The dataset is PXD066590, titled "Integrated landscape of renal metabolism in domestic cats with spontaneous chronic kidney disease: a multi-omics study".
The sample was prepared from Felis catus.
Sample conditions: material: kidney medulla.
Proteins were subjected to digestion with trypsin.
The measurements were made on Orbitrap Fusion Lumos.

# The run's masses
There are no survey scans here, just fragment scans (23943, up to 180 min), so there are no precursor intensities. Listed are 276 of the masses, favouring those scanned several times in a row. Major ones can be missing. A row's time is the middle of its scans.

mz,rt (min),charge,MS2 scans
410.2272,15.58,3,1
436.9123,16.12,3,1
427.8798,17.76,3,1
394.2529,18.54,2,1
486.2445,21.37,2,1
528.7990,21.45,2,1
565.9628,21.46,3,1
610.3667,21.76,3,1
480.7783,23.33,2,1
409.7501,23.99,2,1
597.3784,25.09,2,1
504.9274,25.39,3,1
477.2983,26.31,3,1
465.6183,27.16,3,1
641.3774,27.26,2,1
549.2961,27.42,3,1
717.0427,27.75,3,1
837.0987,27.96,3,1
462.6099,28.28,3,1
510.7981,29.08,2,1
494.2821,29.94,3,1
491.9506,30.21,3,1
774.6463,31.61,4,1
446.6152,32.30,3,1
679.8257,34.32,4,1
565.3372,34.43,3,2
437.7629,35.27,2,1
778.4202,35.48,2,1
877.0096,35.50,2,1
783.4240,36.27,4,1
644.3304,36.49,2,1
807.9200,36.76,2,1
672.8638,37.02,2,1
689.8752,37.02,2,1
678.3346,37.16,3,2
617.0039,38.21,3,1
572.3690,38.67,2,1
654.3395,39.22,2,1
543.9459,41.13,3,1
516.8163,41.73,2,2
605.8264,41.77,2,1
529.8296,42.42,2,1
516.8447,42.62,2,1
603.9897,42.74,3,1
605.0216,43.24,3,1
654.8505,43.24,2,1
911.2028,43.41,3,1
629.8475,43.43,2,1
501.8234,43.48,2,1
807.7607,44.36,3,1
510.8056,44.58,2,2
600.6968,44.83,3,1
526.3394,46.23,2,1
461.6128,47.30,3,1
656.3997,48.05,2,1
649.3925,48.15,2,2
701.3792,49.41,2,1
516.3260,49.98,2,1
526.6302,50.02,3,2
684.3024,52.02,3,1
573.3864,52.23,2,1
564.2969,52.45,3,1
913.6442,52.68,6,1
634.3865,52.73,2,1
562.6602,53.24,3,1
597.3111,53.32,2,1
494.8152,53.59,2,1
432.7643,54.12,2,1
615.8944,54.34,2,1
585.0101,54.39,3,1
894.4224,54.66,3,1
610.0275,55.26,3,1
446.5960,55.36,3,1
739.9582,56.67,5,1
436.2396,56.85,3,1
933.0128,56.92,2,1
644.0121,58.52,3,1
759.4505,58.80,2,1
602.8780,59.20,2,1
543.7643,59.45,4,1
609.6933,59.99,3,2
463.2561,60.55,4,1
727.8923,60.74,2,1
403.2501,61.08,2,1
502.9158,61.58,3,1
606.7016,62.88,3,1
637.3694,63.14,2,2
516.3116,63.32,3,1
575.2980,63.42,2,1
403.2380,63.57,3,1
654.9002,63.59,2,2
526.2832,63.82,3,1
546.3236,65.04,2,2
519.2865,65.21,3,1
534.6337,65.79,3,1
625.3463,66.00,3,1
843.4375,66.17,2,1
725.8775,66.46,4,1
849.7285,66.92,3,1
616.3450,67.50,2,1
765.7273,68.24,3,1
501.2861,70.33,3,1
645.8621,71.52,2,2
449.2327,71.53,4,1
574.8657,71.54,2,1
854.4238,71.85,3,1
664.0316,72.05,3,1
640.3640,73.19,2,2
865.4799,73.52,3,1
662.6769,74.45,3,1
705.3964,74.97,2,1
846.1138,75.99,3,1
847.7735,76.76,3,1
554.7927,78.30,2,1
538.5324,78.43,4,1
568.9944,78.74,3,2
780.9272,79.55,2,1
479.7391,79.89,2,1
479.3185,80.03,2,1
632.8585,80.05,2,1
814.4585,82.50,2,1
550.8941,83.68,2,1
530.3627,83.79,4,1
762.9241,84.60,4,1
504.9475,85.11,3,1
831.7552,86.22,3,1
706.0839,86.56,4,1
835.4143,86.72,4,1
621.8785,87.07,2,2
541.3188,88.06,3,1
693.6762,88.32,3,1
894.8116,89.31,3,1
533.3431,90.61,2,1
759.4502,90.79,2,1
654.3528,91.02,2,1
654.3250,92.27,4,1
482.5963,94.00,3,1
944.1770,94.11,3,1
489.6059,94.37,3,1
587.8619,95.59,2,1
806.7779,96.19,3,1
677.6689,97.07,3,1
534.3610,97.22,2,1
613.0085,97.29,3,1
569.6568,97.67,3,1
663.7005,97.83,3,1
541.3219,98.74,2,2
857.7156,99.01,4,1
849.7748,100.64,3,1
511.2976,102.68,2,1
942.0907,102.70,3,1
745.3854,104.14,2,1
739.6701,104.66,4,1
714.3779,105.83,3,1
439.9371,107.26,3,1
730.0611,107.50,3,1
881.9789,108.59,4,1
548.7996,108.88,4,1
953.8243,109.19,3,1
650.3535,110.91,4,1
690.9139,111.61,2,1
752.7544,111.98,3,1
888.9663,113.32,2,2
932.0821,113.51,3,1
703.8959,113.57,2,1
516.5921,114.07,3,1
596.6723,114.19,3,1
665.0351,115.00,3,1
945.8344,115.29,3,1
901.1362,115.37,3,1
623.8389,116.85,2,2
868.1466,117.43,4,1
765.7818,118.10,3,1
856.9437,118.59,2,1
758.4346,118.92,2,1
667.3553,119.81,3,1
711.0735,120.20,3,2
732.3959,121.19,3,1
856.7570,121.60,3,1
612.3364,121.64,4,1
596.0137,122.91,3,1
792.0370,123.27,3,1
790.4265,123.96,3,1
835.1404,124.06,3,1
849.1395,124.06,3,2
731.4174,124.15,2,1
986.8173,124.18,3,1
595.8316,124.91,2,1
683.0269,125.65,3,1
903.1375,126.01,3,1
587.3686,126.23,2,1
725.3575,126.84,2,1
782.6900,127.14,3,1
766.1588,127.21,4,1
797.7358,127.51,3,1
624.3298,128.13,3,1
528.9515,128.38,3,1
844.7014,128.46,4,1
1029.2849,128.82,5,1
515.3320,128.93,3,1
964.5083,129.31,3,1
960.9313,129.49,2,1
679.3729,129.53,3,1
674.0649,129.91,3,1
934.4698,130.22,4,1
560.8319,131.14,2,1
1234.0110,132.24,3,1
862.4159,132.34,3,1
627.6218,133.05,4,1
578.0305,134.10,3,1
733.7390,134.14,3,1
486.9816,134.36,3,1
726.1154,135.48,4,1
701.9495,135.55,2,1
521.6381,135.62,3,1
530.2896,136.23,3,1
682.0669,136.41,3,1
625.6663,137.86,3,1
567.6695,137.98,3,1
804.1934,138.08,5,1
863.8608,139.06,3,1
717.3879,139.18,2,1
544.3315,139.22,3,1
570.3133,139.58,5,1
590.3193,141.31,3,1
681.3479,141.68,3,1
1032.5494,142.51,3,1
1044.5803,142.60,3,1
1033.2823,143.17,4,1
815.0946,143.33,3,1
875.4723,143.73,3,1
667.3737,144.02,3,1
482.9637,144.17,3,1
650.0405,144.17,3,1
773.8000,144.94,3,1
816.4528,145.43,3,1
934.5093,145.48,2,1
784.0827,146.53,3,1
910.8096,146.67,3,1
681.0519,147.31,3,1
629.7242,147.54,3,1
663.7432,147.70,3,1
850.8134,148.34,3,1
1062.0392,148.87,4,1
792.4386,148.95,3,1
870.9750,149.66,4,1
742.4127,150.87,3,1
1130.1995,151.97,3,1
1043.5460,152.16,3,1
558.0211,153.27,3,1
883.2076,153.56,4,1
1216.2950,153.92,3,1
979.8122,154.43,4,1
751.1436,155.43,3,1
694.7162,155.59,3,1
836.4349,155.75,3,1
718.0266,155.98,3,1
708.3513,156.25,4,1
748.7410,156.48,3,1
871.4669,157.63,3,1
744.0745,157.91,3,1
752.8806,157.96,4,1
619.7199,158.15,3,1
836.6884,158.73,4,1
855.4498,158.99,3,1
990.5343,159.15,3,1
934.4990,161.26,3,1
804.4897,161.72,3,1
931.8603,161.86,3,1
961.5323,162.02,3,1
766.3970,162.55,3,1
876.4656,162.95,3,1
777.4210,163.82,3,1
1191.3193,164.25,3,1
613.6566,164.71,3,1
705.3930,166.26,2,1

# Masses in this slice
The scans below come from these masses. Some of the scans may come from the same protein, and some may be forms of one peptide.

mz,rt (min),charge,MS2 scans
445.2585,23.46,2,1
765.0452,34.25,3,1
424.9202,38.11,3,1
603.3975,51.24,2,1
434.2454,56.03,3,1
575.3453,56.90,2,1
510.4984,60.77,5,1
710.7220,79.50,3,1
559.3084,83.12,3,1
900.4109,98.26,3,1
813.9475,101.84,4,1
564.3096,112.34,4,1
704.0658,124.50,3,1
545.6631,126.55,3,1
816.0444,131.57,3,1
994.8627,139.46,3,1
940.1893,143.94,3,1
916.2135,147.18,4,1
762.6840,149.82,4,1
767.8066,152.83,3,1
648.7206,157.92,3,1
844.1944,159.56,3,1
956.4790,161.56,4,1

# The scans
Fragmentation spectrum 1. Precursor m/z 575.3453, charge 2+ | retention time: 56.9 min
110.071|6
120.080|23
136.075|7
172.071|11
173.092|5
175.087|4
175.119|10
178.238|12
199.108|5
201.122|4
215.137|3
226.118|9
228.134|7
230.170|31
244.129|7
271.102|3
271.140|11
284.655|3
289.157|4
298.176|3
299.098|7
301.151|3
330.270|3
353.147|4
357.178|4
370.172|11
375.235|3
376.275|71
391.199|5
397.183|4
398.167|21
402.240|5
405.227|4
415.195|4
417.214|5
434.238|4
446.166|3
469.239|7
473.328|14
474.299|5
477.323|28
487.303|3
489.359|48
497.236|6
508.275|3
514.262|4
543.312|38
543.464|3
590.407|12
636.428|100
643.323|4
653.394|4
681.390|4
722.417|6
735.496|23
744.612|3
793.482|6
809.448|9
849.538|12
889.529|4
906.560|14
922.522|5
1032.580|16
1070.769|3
What it could be:
  SGVGNVFIK(tmt): 99%
From: Polyadenylate-binding protein (PABPC4, A0ABI8AH50)
Peak identities: 120.08 -> F immonium, 172.07 -> int GN, 226.12 -> b3-H2O, 230.17 -> whole tag, 244.13 -> b3, 271.14 -> int VGN, 301.15 -> b4, 376.28 -> y1, 397.18 -> b5-H2O, 398.17 -> b5-NH3, 415.20 -> b5, 489.36 -> y2, 497.24 -> b6-NH3, 514.26 -> b6, 636.43 -> y3, 643.32 -> b7-H2O, 735.50 -> y4, 849.54 -> y5, 889.53 -> y6-NH3, 906.56 -> y6

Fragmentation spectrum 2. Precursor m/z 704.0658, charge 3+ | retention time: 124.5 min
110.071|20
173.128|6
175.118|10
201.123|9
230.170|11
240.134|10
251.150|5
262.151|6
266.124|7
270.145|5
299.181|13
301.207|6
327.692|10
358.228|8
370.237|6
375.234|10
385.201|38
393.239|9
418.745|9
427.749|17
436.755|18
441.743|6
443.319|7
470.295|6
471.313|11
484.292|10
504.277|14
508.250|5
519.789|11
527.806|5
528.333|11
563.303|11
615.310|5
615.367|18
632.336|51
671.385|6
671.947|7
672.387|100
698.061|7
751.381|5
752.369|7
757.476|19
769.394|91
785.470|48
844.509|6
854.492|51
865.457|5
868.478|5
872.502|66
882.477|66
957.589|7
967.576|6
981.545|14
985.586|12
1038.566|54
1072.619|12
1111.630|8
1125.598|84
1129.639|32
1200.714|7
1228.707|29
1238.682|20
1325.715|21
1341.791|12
What it could be:
  (tmt)-AGLGSGLSLSGVIHQELSR: 99%
From: Very long-chain specific acyl-CoA dehydrogenase, mitochondrial (ACADVL, A0ABI7XMS7)
Peak identities: 110.07 -> H immonium, 173.13 -> int LS-CO, 175.12 -> y1, 201.12 -> int LS, 230.17 -> whole tag, 251.15 -> int IH, 262.15 -> y2, 266.12 -> int HQ, 301.21 -> b1, 358.23 -> b2, 375.23 -> y3, 385.20 -> y6²⁺, 441.74 -> y7²⁺, 443.32 -> a3, 471.31 -> b3, 504.28 -> y4, 508.25 -> int IHQE, 519.79 -> y9²⁺, 528.33 -> b4, 563.30 -> y10²⁺, 615.31 -> y5-NH3, 615.37 -> b5, 632.34 -> y5, 672.39 -> b6, 698.06 -> precursor-H2O³⁺, 751.38 -> y6-H2O, 752.37 -> y6-NH3, 757.48 -> a7, 769.39 -> y6, 785.47 -> b7, 844.51 -> a8, 854.49 -> b8-H2O, 865.46 -> y7-NH3, 868.48 -> b16²⁺, 872.50 -> b8, 882.48 -> y7, 957.59 -> a9, 967.58 -> b9-H2O, 981.55 -> y8, 985.59 -> b9, 1038.57 -> y9, 1072.62 -> b10, 1111.63 -> b11-H2O, 1125.60 -> y10, 1129.64 -> b11, 1200.71 -> a12, 1228.71 -> b12, 1238.68 -> y11, 1325.72 -> y12, 1341.79 -> b13

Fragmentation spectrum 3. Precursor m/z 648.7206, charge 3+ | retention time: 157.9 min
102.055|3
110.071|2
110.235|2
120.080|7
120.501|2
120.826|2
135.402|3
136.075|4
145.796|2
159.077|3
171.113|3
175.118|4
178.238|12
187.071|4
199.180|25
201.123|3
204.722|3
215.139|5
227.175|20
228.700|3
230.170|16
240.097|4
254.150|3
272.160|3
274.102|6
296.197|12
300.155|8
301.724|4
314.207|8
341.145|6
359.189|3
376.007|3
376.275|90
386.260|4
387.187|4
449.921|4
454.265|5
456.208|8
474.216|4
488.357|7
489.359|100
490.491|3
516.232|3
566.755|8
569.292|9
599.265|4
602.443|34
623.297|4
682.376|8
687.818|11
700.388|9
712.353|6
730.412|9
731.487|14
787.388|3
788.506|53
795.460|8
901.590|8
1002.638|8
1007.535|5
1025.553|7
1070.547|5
What it could be:
  ILSISADIETIGEILK(tmt): 99%
From: Heterogeneous nuclear ribonucleoprotein K (HNRNPK, A0ABI7WK84)
Peak identities: 102.06 -> E immonium, 159.08 -> int SA, 171.11 -> int IG, 187.07 -> int AD, 199.18 -> a2, 201.12 -> int LS, 215.14 -> int TI, 227.18 -> b2, 230.17 -> whole tag, 254.15 -> int ISA-H2O, 272.16 -> int ISA, 274.10 -> int SAD, 296.20 -> b3-H2O, 300.16 -> int ADI, 301.72 -> y3²⁺, 314.21 -> b3, 359.19 -> int SISA, 376.28 -> y1, 387.19 -> int ISAD, 489.36 -> y2, 602.44 -> y3, 682.38 -> b7-H2O, 700.39 -> b7, 731.49 -> y4, 788.51 -> y5, 795.46 -> b8-H2O, 901.59 -> y6, 1002.64 -> y7, 1025.55 -> b10-H2O

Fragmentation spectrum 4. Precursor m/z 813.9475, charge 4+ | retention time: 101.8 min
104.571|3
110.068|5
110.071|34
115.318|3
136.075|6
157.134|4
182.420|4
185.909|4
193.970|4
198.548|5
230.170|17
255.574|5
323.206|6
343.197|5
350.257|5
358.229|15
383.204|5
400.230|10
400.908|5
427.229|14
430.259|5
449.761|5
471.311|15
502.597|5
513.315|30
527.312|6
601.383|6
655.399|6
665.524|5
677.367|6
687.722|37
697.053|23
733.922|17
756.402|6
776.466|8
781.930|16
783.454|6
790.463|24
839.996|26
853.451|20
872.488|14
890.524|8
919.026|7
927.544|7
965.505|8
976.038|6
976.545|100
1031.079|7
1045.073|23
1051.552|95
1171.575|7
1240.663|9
What it could be:
  (tmt)-QLPSAGPDK(tmt)NLVTGDHIPTPQDLPQR: 99%
From: Golgi phosphoprotein 3 (GOLPH3L, A0ABI7ZUS8)
Peak identities: 110.07 -> H immonium, 230.17 -> whole tag, 358.23 -> b1, 383.20 -> y3-NH3, 400.23 -> y3, 427.23 -> y7²⁺, 471.31 -> b2, 513.32 -> y4, 655.40 -> b4, 697.05 -> b16³⁺, 733.92 -> b10²⁺, 756.40 -> y6, 783.45 -> b6, 790.46 -> b11²⁺, 840.00 -> b12²⁺, 853.45 -> y7, 890.52 -> b13²⁺, 919.03 -> b14²⁺, 976.55 -> b15²⁺, 1045.07 -> b16²⁺, 1051.55 -> y9

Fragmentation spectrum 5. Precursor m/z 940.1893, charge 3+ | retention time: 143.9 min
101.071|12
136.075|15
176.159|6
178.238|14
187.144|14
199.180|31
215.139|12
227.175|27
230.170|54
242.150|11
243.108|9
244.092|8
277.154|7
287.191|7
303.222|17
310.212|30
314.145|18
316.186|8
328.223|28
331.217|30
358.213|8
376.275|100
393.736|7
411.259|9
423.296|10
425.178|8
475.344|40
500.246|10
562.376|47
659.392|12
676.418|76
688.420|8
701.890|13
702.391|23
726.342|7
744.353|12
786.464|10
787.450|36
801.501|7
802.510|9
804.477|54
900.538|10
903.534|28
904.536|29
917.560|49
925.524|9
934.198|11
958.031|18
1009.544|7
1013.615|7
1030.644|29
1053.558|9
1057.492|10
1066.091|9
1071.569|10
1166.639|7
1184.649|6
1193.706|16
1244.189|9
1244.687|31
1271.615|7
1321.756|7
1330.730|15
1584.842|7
What it could be:
  IITITGTQDQIQNAQYLLQNSVK(tmt): 99%
From: Heterogeneous nuclear ribonucleoprotein K (HNRNPK, A0ABI7WK84)
Peak identities: 101.07 -> Q immonium, 136.08 -> Y immonium, 187.14 -> int IT-CO, 199.18 -> a2, 215.14 -> int IT, 227.18 -> b2, 230.17 -> whole tag, 242.15 -> int QI, 243.11 -> int QN, 244.09 -> int QD, 277.15 -> int YL, 310.21 -> b3-H2O, 314.15 -> int QNA, 316.19 -> int TIT, 328.22 -> b3, 376.28 -> y1, 393.74 -> y5-H2O²⁺, 423.30 -> b4-H2O, 475.34 -> y2, 562.38 -> y3, 659.39 -> y4-NH3, 676.42 -> y4, 786.46 -> y5-H2O, 787.45 -> y5-NH3, 804.48 -> y5, 900.54 -> y6-NH3, 917.56 -> y6, 1013.62 -> y7-NH3, 1030.64 -> y7, 1053.56 -> b10-H2O, 1071.57 -> b10, 1166.64 -> b11-H2O, 1184.65 -> b11, 1193.71 -> y8, 1321.76 -> y9

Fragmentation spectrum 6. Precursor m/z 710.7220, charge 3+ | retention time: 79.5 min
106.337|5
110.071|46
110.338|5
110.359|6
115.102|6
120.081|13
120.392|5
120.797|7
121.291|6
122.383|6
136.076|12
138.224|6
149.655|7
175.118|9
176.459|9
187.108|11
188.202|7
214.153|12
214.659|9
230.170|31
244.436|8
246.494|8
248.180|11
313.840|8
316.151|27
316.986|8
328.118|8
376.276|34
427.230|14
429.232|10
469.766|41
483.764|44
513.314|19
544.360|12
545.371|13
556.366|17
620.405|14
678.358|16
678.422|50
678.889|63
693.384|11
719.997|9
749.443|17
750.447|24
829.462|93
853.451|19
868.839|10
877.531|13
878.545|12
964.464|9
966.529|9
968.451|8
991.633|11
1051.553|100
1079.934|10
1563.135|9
Relative to scan 4, the neutral mass is about 1122.62 Da lighter. Recurring here: scan 4's y4, y7, y7²⁺ and y9. Shifted by that mass, divided by the ion's charge: scan 4's b16²⁺ to 483.76 (b7²⁺ here).
What it could be:
  (tmt)-NLVTGDHIPTPQDLPQR: 90%
From: Golgi phosphoprotein 3 (GOLPH3L, A0ABI7ZUS8)
Peak identities: 110.07 -> H immonium, 175.12 -> y1, 230.17 -> whole tag, 427.23 -> y7²⁺, 483.76 -> b7²⁺, 513.31 -> y4, 556.37 -> b3, 829.46 -> b6, 853.45 -> y7, 966.53 -> b7, 1051.55 -> y9

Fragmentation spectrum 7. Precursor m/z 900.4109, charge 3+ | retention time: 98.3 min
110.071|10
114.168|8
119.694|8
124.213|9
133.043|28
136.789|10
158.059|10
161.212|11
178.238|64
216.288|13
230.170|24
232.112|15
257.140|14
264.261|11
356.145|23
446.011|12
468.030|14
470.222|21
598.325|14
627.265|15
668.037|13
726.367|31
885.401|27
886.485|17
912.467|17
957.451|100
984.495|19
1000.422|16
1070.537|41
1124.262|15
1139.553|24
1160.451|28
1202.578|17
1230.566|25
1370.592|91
What it could be:
  (tmt)-GFYESSGIC(cam)VPLC(cam)DQEC(cam)VHGR: 90%
From: Platelet endothelial aggregation receptor 1 (PEAR1, A0ABI7YGX0)
Peak identities: 110.07 -> H immonium, 133.04 -> C(cam) immonium, 230.17 -> whole tag, 726.37 -> b4, 885.40 -> y7, 957.45 -> b7, 1000.42 -> y8, 1070.54 -> b8, 1160.45 -> y9, 1202.58 -> a9, 1230.57 -> b9, 1370.59 -> y11

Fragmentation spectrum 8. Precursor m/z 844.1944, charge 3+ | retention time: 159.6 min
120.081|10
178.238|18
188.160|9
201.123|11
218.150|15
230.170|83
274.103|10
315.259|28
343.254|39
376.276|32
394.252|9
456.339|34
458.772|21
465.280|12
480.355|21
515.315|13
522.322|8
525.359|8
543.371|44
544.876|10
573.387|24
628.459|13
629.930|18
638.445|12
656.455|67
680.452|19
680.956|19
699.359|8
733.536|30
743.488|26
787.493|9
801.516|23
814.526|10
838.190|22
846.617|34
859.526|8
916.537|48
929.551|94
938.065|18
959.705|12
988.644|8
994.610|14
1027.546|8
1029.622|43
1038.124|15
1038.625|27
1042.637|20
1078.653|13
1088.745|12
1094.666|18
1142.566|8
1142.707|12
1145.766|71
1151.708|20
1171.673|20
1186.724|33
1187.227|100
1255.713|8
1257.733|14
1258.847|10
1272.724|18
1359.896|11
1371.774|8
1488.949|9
What it could be:
  (tmt)-ILSISADIETIGEILK(tmt)K(tmt): 99%
From: Heterogeneous nuclear ribonucleoprotein K (HNRNPK, A0ABI7WK84)
Peak identities: 201.12 -> int LS, 230.17 -> whole tag, 274.10 -> int SAD, 315.26 -> a1, 343.25 -> b1, 376.28 -> y1, 456.34 -> b2, 480.36 -> y4²⁺, 525.36 -> b3-H2O, 543.37 -> b3, 544.88 -> y5²⁺, 573.39 -> y6²⁺, 628.46 -> a4, 629.93 -> y7²⁺, 638.45 -> b4-H2O, 656.46 -> b4, 680.45 -> y8²⁺, 680.96 -> y8²⁺ iso1, 733.54 -> y2, 743.49 -> b5, 801.52 -> y10²⁺, 814.53 -> b6, 838.19 -> precursor-H2O³⁺, 846.62 -> y3, 929.55 -> b7, 938.07 -> y13²⁺, 959.71 -> y4, 994.61 -> y14²⁺, 1038.12 -> y15²⁺, 1038.63 -> y15²⁺ iso1, 1042.64 -> b8, 1088.75 -> y5, 1094.67 -> y16²⁺, 1145.77 -> y6, 1171.67 -> b9, 1258.85 -> y7, 1272.72 -> b10, 1359.90 -> y8, 1488.95 -> y9

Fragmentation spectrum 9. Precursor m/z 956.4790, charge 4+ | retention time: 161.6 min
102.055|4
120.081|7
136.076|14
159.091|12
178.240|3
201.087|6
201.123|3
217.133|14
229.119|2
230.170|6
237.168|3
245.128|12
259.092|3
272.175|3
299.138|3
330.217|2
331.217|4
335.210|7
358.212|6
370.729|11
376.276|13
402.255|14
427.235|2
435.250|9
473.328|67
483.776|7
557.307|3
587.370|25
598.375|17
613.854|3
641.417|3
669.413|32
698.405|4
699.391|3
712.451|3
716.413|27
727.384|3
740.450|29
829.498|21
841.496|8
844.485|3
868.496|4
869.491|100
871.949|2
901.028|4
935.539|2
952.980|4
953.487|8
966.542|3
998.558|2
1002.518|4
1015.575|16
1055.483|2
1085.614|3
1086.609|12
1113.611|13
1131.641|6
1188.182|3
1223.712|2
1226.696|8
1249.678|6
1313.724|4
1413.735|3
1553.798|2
What it could be:
  (tmt)-TAPVAAEPFLSGTSSNYVEEMYYAWLENPK(tmt): 99%
From: 2-oxoglutarate dehydrogenase complex component E1 (OGDH, A0ABI7XT75)
Peak identities: 102.06 -> E immonium, 120.08 -> F immonium, 136.08 -> Y immonium, 159.09 -> W immonium, 201.09 -> int AE, 201.12 -> int LS, 217.13 -> int PF-CO, 229.12 -> int VE, 230.17 -> whole tag, 237.17 -> y2²⁺, 245.13 -> int PF, 259.09 -> int EE, 331.22 -> b1, 358.21 -> int PFL, 376.28 -> y1, 402.26 -> b2, 473.33 -> y2, 587.37 -> y3, 598.38 -> b4, 641.42 -> a5, 669.41 -> b5, 698.41 -> y4-H2O, 699.39 -> y4-NH3, 712.45 -> a6, 716.41 -> y4, 740.45 -> b6, 829.50 -> y5, 841.50 -> a7, 869.49 -> b7, 966.54 -> b8, 998.56 -> y6-NH3, 1015.58 -> y6, 1085.61 -> a9, 1086.61 -> y7, 1113.61 -> b9, 1226.70 -> b10, 1249.68 -> y8, 1313.72 -> b11

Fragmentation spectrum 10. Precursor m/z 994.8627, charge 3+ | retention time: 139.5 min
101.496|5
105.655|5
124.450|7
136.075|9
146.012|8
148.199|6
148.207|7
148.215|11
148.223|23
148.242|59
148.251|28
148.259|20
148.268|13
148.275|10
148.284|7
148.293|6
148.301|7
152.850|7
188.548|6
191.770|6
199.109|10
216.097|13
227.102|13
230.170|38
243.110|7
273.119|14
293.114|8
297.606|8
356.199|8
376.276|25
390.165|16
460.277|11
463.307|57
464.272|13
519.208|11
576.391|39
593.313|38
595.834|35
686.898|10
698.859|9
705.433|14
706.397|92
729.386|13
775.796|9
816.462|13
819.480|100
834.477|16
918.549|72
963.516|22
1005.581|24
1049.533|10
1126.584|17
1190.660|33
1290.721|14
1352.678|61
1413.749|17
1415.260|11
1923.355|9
What it could be:
  (tmt)-YAELLVSQGVVNQPEYEEEISK(tmt): 99%
From: 2-oxoglutarate dehydrogenase complex component E1 (OGDH, A0ABI7XT75)
Peak identities: 136.08 -> Y immonium, 199.11 -> int PE-CO, 216.10 -> int SQ, 227.10 -> int PE, 230.17 -> whole tag, 243.11 -> int NQ, 273.12 -> int SQG, 293.11 -> int EY, 376.28 -> y1, 390.17 -> int PEY, 463.31 -> y2, 464.27 -> b2, 519.21 -> int PEYE, 576.39 -> y3, 593.31 -> b3, 705.43 -> y4, 706.40 -> b4, 816.46 -> y5-H2O, 819.48 -> b5, 834.48 -> y5, 918.55 -> b6, 963.52 -> y6, 1005.58 -> b7, 1126.58 -> y7, 1190.66 -> b9, 1352.68 -> y9

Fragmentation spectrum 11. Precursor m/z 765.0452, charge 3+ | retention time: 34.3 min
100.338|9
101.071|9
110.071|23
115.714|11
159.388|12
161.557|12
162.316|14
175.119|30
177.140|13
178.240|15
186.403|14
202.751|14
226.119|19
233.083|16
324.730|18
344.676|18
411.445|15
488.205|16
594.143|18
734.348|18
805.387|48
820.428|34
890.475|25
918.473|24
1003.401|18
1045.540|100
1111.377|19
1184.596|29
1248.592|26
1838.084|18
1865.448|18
What it could be:
  VRETM(ox)TALQSDPQQQELFR: 90%
From: Very long-chain specific acyl-CoA dehydrogenase, mitochondrial (ACADVL, A0ABI7XMS7)
Peak identities: 101.07 -> Q immonium, 175.12 -> y1, 226.12 -> int PQ, 734.35 -> b6, 805.39 -> b7, 820.43 -> y6, 890.48 -> a8, 918.47 -> b8, 1045.54 -> y8, 1184.60 -> b11-CH4SO, 1248.59 -> b11

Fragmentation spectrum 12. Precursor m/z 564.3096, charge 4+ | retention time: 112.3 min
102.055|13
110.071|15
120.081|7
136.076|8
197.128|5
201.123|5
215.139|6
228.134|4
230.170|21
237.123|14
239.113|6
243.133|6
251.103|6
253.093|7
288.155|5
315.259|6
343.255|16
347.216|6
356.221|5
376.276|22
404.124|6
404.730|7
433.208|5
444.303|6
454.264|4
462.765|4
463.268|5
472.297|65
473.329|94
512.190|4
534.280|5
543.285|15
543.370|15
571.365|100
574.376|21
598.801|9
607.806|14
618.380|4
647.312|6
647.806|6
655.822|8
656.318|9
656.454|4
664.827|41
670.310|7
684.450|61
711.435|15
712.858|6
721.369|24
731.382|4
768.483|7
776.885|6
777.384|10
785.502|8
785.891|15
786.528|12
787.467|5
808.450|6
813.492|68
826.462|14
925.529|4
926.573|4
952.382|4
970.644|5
What it could be:
  (tmt)-LEVLELNEC(cam)VDHTPK(tmt): 99%
From: Glutathione-dependent dehydroascorbate reductase (GSTO1, A0ABI7VZB1)
Peak identities: 102.06 -> E immonium, 110.07 -> H immonium, 215.14 -> int LE-CO, 228.13 -> int LN, 230.17 -> whole tag, 239.11 -> int HT, 243.13 -> int LE, 253.09 -> int DH, 315.26 -> a1, 343.26 -> b1, 347.22 -> y4-H2O²⁺, 356.22 -> y4²⁺, 376.28 -> y1, 404.12 -> int NEC(cam), 404.73 -> y5-H2O²⁺, 444.30 -> a2, 454.26 -> y6-H2O²⁺, 463.27 -> y6²⁺, 472.30 -> b2, 473.33 -> y2, 512.19 -> int C(cam)VDH, 534.28 -> y7-H2O²⁺, 543.29 -> y7²⁺, 543.37 -> a3, 571.37 -> b3, 574.38 -> y3, 598.80 -> y8-H2O²⁺, 607.81 -> y8²⁺, 655.82 -> y9-H2O²⁺, 656.32 -> y9-NH3²⁺, 656.45 -> a4, 664.83 -> y9²⁺, 684.45 -> b4, 711.44 -> y4, 712.86 -> y10-NH3²⁺, 721.37 -> y10²⁺, 776.89 -> y11-H2O²⁺, 777.38 -> y11-NH3²⁺, 785.50 -> a5, 785.89 -> y11²⁺, 808.45 -> y5-H2O, 813.49 -> b5, 826.46 -> y5, 925.53 -> y6, 926.57 -> b6

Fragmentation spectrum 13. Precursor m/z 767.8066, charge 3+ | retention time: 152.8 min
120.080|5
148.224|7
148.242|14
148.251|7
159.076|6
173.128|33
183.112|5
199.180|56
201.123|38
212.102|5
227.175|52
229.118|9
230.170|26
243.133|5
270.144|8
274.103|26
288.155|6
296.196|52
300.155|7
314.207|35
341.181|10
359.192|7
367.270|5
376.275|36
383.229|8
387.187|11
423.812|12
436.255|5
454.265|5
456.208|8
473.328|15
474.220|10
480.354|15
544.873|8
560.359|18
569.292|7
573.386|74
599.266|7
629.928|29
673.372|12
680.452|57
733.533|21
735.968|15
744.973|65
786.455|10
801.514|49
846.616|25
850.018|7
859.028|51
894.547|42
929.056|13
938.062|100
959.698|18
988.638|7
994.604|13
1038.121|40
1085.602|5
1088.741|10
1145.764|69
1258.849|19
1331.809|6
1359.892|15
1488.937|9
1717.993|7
Relative to scan 8, this peptide measures about 229.16 Da lighter. Recurring here: that scan's y7²⁺, y8, y8²⁺, y9, y10²⁺, y13²⁺, y14²⁺ and y15²⁺. Moved by the same mass: that scan's b2 to 227.18, b3 to 314.21.
What it could be:
  ILSISADIETIGEILK(tmt)K(tmt): 99%
From: Heterogeneous nuclear ribonucleoprotein K (HNRNPK, A0ABI7WK84)
Peak identities: 159.08 -> int SA, 173.13 -> int LS-CO, 183.11 -> int LS-H2O, 199.18 -> a2, 201.12 -> int LS, 227.18 -> b2, 229.12 -> int DI, 230.17 -> whole tag, 243.13 -> int IE, 270.14 -> int SIS-H2O, 274.10 -> int SAD, 288.16 -> int SIS, 296.20 -> b3-H2O, 300.16 -> int ADI, 314.21 -> b3, 359.19 -> int SISA, 367.27 -> y2²⁺, 376.28 -> y1, 387.19 -> int ISAD, 423.81 -> y3²⁺, 480.35 -> y4²⁺, 544.87 -> y5²⁺, 573.39 -> y6²⁺, 629.93 -> y7²⁺, 680.45 -> y8²⁺, 733.53 -> y2, 735.97 -> y9-H2O²⁺, 744.97 -> y9²⁺, 801.51 -> y10²⁺, 846.62 -> y3, 850.02 -> y11-H2O²⁺, 859.03 -> y11²⁺, 894.55 -> y12²⁺, 929.06 -> y13-H2O²⁺, 938.06 -> y13²⁺, 959.70 -> y4, 994.60 -> y14²⁺, 1038.12 -> y15²⁺, 1088.74 -> y5, 1145.76 -> y6, 1258.85 -> y7, 1359.89 -> y8, 1488.94 -> y9

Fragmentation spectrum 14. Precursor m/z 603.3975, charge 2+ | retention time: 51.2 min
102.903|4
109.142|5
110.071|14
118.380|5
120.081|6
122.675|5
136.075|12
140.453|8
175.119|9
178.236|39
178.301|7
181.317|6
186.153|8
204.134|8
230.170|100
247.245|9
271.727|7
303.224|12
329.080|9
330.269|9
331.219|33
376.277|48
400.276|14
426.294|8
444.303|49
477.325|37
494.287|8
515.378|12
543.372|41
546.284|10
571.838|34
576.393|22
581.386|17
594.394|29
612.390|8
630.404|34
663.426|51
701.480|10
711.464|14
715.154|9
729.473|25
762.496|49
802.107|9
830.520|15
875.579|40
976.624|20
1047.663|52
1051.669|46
What it could be:
  (tmt)-TLVSVTK(tmt): 99%
From: Heat shock protein 90 alpha family class A member 1 (HSP90AA1, A0ABI7XXT9)
Peak identities: 230.17 -> whole tag, 303.22 -> a1, 331.22 -> b1, 376.28 -> y1, 426.29 -> b2-H2O, 444.30 -> b2, 477.33 -> y2, 515.38 -> a3, 543.37 -> b3, 576.39 -> y3, 594.39 -> precursor-H2O²⁺, 612.39 -> b4-H2O, 630.40 -> b4, 663.43 -> y4, 701.48 -> a5, 711.46 -> b5-H2O, 729.47 -> b5, 762.50 -> y5, 830.52 -> b6, 875.58 -> y6

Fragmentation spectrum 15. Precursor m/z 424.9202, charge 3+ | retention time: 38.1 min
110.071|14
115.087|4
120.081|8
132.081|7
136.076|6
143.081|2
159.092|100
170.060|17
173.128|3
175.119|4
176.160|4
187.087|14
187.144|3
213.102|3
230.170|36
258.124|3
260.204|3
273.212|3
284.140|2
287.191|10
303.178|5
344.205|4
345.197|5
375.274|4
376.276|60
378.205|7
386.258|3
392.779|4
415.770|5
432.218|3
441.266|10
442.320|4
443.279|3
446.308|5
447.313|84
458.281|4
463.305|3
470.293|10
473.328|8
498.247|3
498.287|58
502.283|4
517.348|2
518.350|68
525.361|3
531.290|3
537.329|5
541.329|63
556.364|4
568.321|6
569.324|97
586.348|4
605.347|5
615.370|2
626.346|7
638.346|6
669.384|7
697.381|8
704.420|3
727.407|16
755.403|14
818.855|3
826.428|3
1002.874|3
What it could be:
  (tmt)-GPGGAWAAK(tmt): 99%
From: Serum amyloid A protein (SAA1, P19707)
Peak identities: 115.09 -> int AA-CO, 143.08 -> int AA, 159.09 -> W immonium, 230.17 -> whole tag, 258.12 -> int AW, 287.19 -> b1, 344.21 -> y4-NH3²⁺, 376.28 -> y1, 441.27 -> b3, 447.31 -> y2, 470.29 -> a4, 498.29 -> b4, 518.35 -> y3, 541.33 -> a5, 569.32 -> b5, 727.41 -> a6, 755.40 -> b6

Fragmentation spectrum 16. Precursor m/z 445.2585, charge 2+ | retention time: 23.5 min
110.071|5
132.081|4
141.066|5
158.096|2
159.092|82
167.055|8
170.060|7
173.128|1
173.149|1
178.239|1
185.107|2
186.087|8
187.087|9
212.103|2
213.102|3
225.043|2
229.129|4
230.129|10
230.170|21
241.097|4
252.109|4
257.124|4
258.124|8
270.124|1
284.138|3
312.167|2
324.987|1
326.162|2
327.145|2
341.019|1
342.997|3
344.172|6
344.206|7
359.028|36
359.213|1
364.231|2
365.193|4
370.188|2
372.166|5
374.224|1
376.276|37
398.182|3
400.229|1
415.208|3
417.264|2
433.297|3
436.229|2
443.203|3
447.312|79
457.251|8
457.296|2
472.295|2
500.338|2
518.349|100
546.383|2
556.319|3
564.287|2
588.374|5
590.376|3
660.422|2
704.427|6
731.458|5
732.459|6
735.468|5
Relative to scan 15, this peptide measures about 383.24 Da lighter. The peaks in common include that scan's y1, y2 and y3. Moved by the same mass: that scan's b5 to 186.09 (b3 here), b6 to 372.17 (b4 here).
What it could be:
  GGAWAAK(tmt): 85%
From: Serum amyloid A protein (SAA1, P19707)
Peak identities: 159.09 -> W immonium, 186.09 -> b3, 230.13 -> int AW-CO, 230.17 -> whole tag, 258.12 -> int AW, 344.17 -> a4, 344.21 -> y4-NH3²⁺, 372.17 -> b4, 376.28 -> y1, 415.21 -> a5, 443.20 -> b5, 447.31 -> y2, 500.34 -> y3-H2O, 518.35 -> y3, 704.43 -> y4

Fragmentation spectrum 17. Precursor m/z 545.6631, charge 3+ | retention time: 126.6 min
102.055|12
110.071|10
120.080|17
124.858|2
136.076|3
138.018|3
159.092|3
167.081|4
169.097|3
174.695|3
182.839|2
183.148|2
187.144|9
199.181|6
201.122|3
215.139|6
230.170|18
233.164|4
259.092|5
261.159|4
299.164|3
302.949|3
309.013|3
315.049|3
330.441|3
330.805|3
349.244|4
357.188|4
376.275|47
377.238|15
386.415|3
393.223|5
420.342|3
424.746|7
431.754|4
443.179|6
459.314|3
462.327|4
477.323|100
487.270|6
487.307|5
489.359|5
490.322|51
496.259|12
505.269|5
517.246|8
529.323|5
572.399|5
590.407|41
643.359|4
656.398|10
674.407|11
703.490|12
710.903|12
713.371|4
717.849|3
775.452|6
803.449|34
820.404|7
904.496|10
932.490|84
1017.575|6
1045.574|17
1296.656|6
What it could be:
  (tmt)-FIPSEELITK(tmt): 99%
From: phytanoyl-CoA dioxygenase (PHYH, A0ABI7XLP3)
Peak identities: 102.06 -> E immonium, 120.08 -> F immonium, 187.14 -> int IT-CO, 215.14 -> int IT, 230.17 -> whole tag, 259.09 -> int EE, 349.24 -> a1, 376.28 -> y1, 377.24 -> b1, 443.18 -> int PSEE, 459.31 -> y2-H2O, 462.33 -> a2, 477.32 -> y2, 490.32 -> b2, 572.40 -> y3-H2O, 590.41 -> y3, 656.40 -> b4-H2O, 674.41 -> b4, 703.49 -> y4, 775.45 -> a5, 803.45 -> b5, 904.50 -> a6, 932.49 -> b6, 1017.58 -> a7, 1045.57 -> b7

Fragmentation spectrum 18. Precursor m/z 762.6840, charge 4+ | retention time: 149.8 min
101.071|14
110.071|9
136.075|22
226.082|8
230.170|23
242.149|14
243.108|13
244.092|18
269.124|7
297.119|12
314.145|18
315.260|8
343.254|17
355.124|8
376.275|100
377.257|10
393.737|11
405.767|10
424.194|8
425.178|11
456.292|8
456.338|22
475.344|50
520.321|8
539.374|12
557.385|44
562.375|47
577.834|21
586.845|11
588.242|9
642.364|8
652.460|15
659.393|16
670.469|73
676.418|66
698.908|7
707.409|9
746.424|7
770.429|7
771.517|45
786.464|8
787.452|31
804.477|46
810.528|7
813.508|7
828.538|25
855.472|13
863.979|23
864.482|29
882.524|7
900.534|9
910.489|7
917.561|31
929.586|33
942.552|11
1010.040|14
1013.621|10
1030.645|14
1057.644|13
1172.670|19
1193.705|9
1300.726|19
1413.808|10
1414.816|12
Compared with scan 5, the neutral mass is about 229.16 Da heavier. The peaks in common include that scan's y1, y2, y3, y4, y5, y6, y7 and y8. Moved by the same mass: scan 5's b2 to 456.34, b3 to 557.39, b10 to 1300.73, b11 to 1413.81.
What it could be:
  (tmt)-IITITGTQDQIQNAQYLLQNSVK(tmt): 99%
From: Heterogeneous nuclear ribonucleoprotein K (HNRNPK, A0ABI7WK84)
Peak identities: 101.07 -> Q immonium, 136.08 -> Y immonium, 230.17 -> whole tag, 242.15 -> int QI, 243.11 -> int QN, 244.09 -> int QD, 314.15 -> int QNA, 315.26 -> a1, 343.25 -> b1, 376.28 -> y1, 393.74 -> y5-H2O²⁺, 456.34 -> b2, 475.34 -> y2, 539.37 -> b3-H2O, 557.39 -> b3, 562.38 -> y3, 652.46 -> b4-H2O, 659.39 -> y4-NH3, 670.47 -> b4, 676.42 -> y4, 771.52 -> b5, 786.46 -> y5-H2O, 787.45 -> y5-NH3, 804.48 -> y5, 810.53 -> b6-H2O, 828.54 -> b6, 900.53 -> y6-NH3, 917.56 -> y6, 929.59 -> b7, 1013.62 -> y7-NH3, 1030.65 -> y7, 1057.64 -> b8, 1172.67 -> b9, 1193.71 -> y8, 1300.73 -> b10, 1413.81 -> b11, 1414.82 -> b11 iso1

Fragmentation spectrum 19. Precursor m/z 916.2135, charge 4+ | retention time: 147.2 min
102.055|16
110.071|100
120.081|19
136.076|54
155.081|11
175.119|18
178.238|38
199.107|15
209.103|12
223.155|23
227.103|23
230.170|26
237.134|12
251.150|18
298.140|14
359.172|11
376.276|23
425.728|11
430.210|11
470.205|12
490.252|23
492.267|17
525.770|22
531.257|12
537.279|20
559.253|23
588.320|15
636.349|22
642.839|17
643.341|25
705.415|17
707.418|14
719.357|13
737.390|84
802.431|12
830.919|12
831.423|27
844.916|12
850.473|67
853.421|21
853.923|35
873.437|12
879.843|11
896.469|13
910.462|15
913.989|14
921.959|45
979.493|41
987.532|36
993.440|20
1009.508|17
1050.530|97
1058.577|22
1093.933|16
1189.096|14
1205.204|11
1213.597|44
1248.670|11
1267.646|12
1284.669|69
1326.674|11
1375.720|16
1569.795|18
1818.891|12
What it could be:
  (tmt)-FDTGSLEAYLNQHLPGFGAEPEAHLTVAQYR isolated at M+1: 99%
From: Acyl-CoA dehydrogenase family member 11 (ACAD11, A0ABI8A4X9)
Peak identities: 102.06 -> E immonium, 110.07 -> H immonium, 120.08 -> F immonium, 136.08 -> Y immonium, 155.08 -> int PG, 175.12 -> y1, 199.11 -> int EP-CO, 209.10 -> int AH, 223.16 -> int HL-CO, 227.10 -> int EP, 230.17 -> whole tag, 251.15 -> int HL, 298.14 -> int AEP, 359.17 -> int PGFG, 430.21 -> int PGFGA, 492.27 -> b2, 537.28 -> y4, 559.25 -> int PGFGAE, 636.35 -> y5, 642.84 -> y11²⁺, 643.34 -> y11²⁺ iso1, 719.36 -> b5-H2O, 737.39 -> y6, 844.92 -> y15²⁺, 850.47 -> y7, 853.42 -> b13²⁺, 853.92 -> b13²⁺ iso1, 873.44 -> y16²⁺, 921.96 -> y17²⁺, 979.49 -> b7, 987.53 -> y8, 1050.53 -> b8, 1058.58 -> y9, 1189.10 -> b20²⁺, 1213.60 -> b9, 1267.65 -> y11-NH3, 1284.67 -> y11, 1326.67 -> b10, 1818.89 -> b14

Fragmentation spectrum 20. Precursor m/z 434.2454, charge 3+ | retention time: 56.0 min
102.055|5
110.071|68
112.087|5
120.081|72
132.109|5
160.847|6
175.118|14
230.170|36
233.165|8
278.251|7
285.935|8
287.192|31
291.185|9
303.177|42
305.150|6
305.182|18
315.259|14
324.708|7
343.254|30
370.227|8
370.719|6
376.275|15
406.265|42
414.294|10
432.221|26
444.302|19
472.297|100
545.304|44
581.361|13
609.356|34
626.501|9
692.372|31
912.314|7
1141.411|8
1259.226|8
What it could be:
  (tmt)-LEHFLEQR: 99%
From: Receptor expression-enhancing protein 6 (A0ABI8A508)
Peak identities: 102.06 -> E immonium, 110.07 -> H immonium, 112.09 -> R-NH3 immonium, 120.08 -> F immonium, 175.12 -> y1, 230.17 -> whole tag, 303.18 -> y2, 305.18 -> b3²⁺, 315.26 -> a1, 343.25 -> b1, 432.22 -> y3, 444.30 -> a2, 472.30 -> b2, 545.30 -> y4, 581.36 -> a3, 609.36 -> b3, 692.37 -> y5

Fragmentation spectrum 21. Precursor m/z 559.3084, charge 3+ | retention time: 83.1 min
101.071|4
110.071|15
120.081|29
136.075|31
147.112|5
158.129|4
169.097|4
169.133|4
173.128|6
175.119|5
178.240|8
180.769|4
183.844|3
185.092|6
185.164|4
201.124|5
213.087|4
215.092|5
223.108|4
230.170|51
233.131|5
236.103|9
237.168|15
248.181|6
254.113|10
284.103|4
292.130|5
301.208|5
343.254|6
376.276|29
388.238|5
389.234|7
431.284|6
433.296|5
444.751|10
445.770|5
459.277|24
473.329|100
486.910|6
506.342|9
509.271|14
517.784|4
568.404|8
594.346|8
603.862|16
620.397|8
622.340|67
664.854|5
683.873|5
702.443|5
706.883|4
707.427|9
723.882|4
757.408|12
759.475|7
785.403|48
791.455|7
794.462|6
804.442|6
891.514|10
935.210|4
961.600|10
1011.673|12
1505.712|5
What it could be:
  (tmt)-ASAYYPSSFPK(tmt): 99%
From: Transmembrane protein 119 (TMEM119, A0ABI8A1L8)
Peak identities: 120.08 -> F immonium, 136.08 -> Y immonium, 185.09 -> int PS, 230.17 -> whole tag, 237.17 -> y2²⁺, 301.21 -> b1, 376.28 -> y1, 388.24 -> b2, 431.28 -> a3, 459.28 -> b3, 473.33 -> y2, 594.35 -> a4, 620.40 -> y3, 622.34 -> b4, 707.43 -> y4, 757.41 -> a5, 785.40 -> b5, 794.46 -> y5, 891.51 -> y6

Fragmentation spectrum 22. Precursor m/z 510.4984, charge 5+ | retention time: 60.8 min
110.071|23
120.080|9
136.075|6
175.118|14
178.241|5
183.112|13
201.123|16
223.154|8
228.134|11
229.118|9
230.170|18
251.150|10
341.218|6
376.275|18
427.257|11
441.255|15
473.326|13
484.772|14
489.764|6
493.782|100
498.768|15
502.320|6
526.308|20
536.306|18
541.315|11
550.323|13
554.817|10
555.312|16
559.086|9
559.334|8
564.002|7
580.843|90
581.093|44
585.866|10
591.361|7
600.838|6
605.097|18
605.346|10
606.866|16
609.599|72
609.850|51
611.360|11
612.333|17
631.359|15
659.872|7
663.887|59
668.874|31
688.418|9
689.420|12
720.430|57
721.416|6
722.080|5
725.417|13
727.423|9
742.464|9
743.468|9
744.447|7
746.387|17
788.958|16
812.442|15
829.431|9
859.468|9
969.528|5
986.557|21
What it could be:
  LDSGK(tmt)ELHINLIPNK(tmt)QDR: 99%
From: Heat shock protein 90 alpha family class A member 1 (HSP90AA1, A0ABI7XXT9)
Peak identities: 110.07 -> H immonium, 175.12 -> y1, 201.12 -> a2, 223.15 -> int LH-CO, 228.13 -> int IN, 229.12 -> b2, 230.17 -> whole tag, 251.15 -> int LH, 341.22 -> int INL, 484.77 -> y6-H2O²⁺, 493.78 -> y6²⁺, 502.32 -> int SGK(tmt), 526.31 -> y11³⁺, 541.32 -> y7-H2O²⁺, 550.32 -> y7²⁺, 555.31 -> b8²⁺, 564.00 -> y12³⁺, 606.87 -> y8²⁺, 631.36 -> int SGK(tmt)E, 659.87 -> b10-H2O²⁺, 663.89 -> y9²⁺, 668.87 -> b10²⁺, 720.43 -> y10²⁺, 725.42 -> b11²⁺, 788.96 -> y11²⁺, 812.44 -> int PNK(tmt)QD, 859.47 -> b6, 969.53 -> y6-NH3, 986.56 -> y6

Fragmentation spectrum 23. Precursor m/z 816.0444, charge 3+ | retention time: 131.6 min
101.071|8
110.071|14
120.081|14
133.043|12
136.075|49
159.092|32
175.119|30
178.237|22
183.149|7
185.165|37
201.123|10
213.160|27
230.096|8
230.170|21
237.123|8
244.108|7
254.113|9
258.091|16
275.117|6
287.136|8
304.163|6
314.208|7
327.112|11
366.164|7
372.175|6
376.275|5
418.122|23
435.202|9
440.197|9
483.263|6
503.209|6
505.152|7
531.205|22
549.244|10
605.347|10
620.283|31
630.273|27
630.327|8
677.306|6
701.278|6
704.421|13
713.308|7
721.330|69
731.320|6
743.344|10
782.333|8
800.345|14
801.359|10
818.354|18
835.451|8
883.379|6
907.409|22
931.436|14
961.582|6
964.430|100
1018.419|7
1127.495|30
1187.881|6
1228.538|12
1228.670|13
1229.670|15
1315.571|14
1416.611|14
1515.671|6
What it could be:
  LVTSPC(cam)C(cam)IVTSTYGWTANMER: 99%
From: Heat shock protein 90 alpha family class A member 1 (HSP90AA1, A0ABI7XXT9)
Peak identities: 133.04 -> C(cam) immonium, 136.08 -> Y immonium, 159.09 -> W immonium, 175.12 -> y1, 185.17 -> a2, 201.12 -> int VT, 213.16 -> b2, 230.10 -> int PC(cam)-CO, 244.11 -> int GW, 258.09 -> int PC(cam), 287.14 -> y2-NH3, 304.16 -> y2, 314.21 -> b3, 418.12 -> int PC(cam)C(cam), 435.20 -> y3, 505.15 -> int SPC(cam)C(cam), 531.21 -> int PC(cam)C(cam)I, 549.24 -> y4, 620.28 -> y5, 630.27 -> int PC(cam)C(cam)IV, 721.33 -> y6, 731.32 -> int PC(cam)C(cam)IVT, 800.35 -> b7-H2O, 818.35 -> b7, 907.41 -> y7, 931.44 -> b8, 964.43 -> y8, 1127.50 -> y9, 1228.54 -> y10, 1315.57 -> y11, 1416.61 -> y12

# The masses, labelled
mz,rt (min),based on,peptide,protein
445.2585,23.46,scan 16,GGAWAAK(tmt),SAA1
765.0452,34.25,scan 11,VRETM(ox)TALQSDPQQQELFR,ACADVL
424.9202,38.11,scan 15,(tmt)-GPGGAWAAK(tmt),SAA1
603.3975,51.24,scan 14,(tmt)-TLVSVTK(tmt),HSP90AA1
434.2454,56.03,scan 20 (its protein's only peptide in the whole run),(tmt)-LEHFLEQR,Receptor expression-enhancing protein 6 (A0ABI8A508) (rests on one peptide)
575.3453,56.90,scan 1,SGVGNVFIK(tmt),PABPC4
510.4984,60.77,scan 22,LDSGK(tmt)ELHINLIPNK(tmt)QDR,HSP90AA1
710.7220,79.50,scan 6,(tmt)-NLVTGDHIPTPQDLPQR,GOLPH3L
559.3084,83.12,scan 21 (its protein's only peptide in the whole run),(tmt)-ASAYYPSSFPK(tmt),TMEM119 (rests on one peptide)
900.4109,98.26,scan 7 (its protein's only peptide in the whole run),(tmt)-GFYESSGIC(cam)VPLC(cam)DQEC(cam)VHGR,PEAR1 (rests on one peptide)
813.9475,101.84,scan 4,(tmt)-QLPSAGPDK(tmt)NLVTGDHIPTPQDLPQR,GOLPH3L
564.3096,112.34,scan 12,(tmt)-LEVLELNEC(cam)VDHTPK(tmt),GSTO1
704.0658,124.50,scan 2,(tmt)-AGLGSGLSLSGVIHQELSR,ACADVL
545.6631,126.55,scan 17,(tmt)-FIPSEELITK(tmt),PHYH
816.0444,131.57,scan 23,LVTSPC(cam)C(cam)IVTSTYGWTANMER,HSP90AA1
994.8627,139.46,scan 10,(tmt)-YAELLVSQGVVNQPEYEEEISK(tmt),OGDH
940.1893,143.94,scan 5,IITITGTQDQIQNAQYLLQNSVK(tmt),HNRNPK
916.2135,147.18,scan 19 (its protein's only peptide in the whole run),(tmt)-FDTGSLEAYLNQHLPGFGAEPEAHLTVAQYR isolated at M+1,ACAD11 (rests on one peptide)
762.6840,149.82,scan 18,(tmt)-IITITGTQDQIQNAQYLLQNSVK(tmt),HNRNPK
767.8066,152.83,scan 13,ILSISADIETIGEILK(tmt)K(tmt),HNRNPK
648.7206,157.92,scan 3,ILSISADIETIGEILK(tmt),HNRNPK
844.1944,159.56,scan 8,(tmt)-ILSISADIETIGEILK(tmt)K(tmt),HNRNPK
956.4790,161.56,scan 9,(tmt)-TAPVAAEPFLSGTSSNYVEEMYYAWLENPK(tmt),OGDH

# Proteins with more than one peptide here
- Scans 2 and 11: 2 peptides of Very long-chain specific acyl-CoA dehydrogenase, mitochondrial (ACADVL, A0ABI7XMS7). These scans cover residues 513-531 and 614-632 of its 655 residues.
- Scans 3, 5, 8, 13 and 18: 3 peptides of Heterogeneous nuclear ribonucleoprotein K (HNRNPK, A0ABI7WK84). These scans cover residues 87-103 and 434-456 of its 464 residues.
- Scans 4 and 6: 2 peptides of Golgi phosphoprotein 3 (GOLPH3L, A0ABI7ZUS8). These scans cover residues 331-356 of its 393 residues.
- Scans 9 and 10: 2 peptides of 2-oxoglutarate dehydrogenase complex component E1 (OGDH, A0ABI7XT75). These scans cover residues 52-81 and 551-572 of its 1034 residues.
- Scans 14, 22 and 23: 3 peptides of Heat shock protein 90 alpha family class A member 1 (HSP90AA1, A0ABI7XXT9). These scans cover residues 125-142, 596-602 and 648-668 of its 788 residues.
- Scans 15 and 16: 2 peptides of Serum amyloid A protein (SAA1, P19707). These scans cover residues 65-73 of its 129 residues.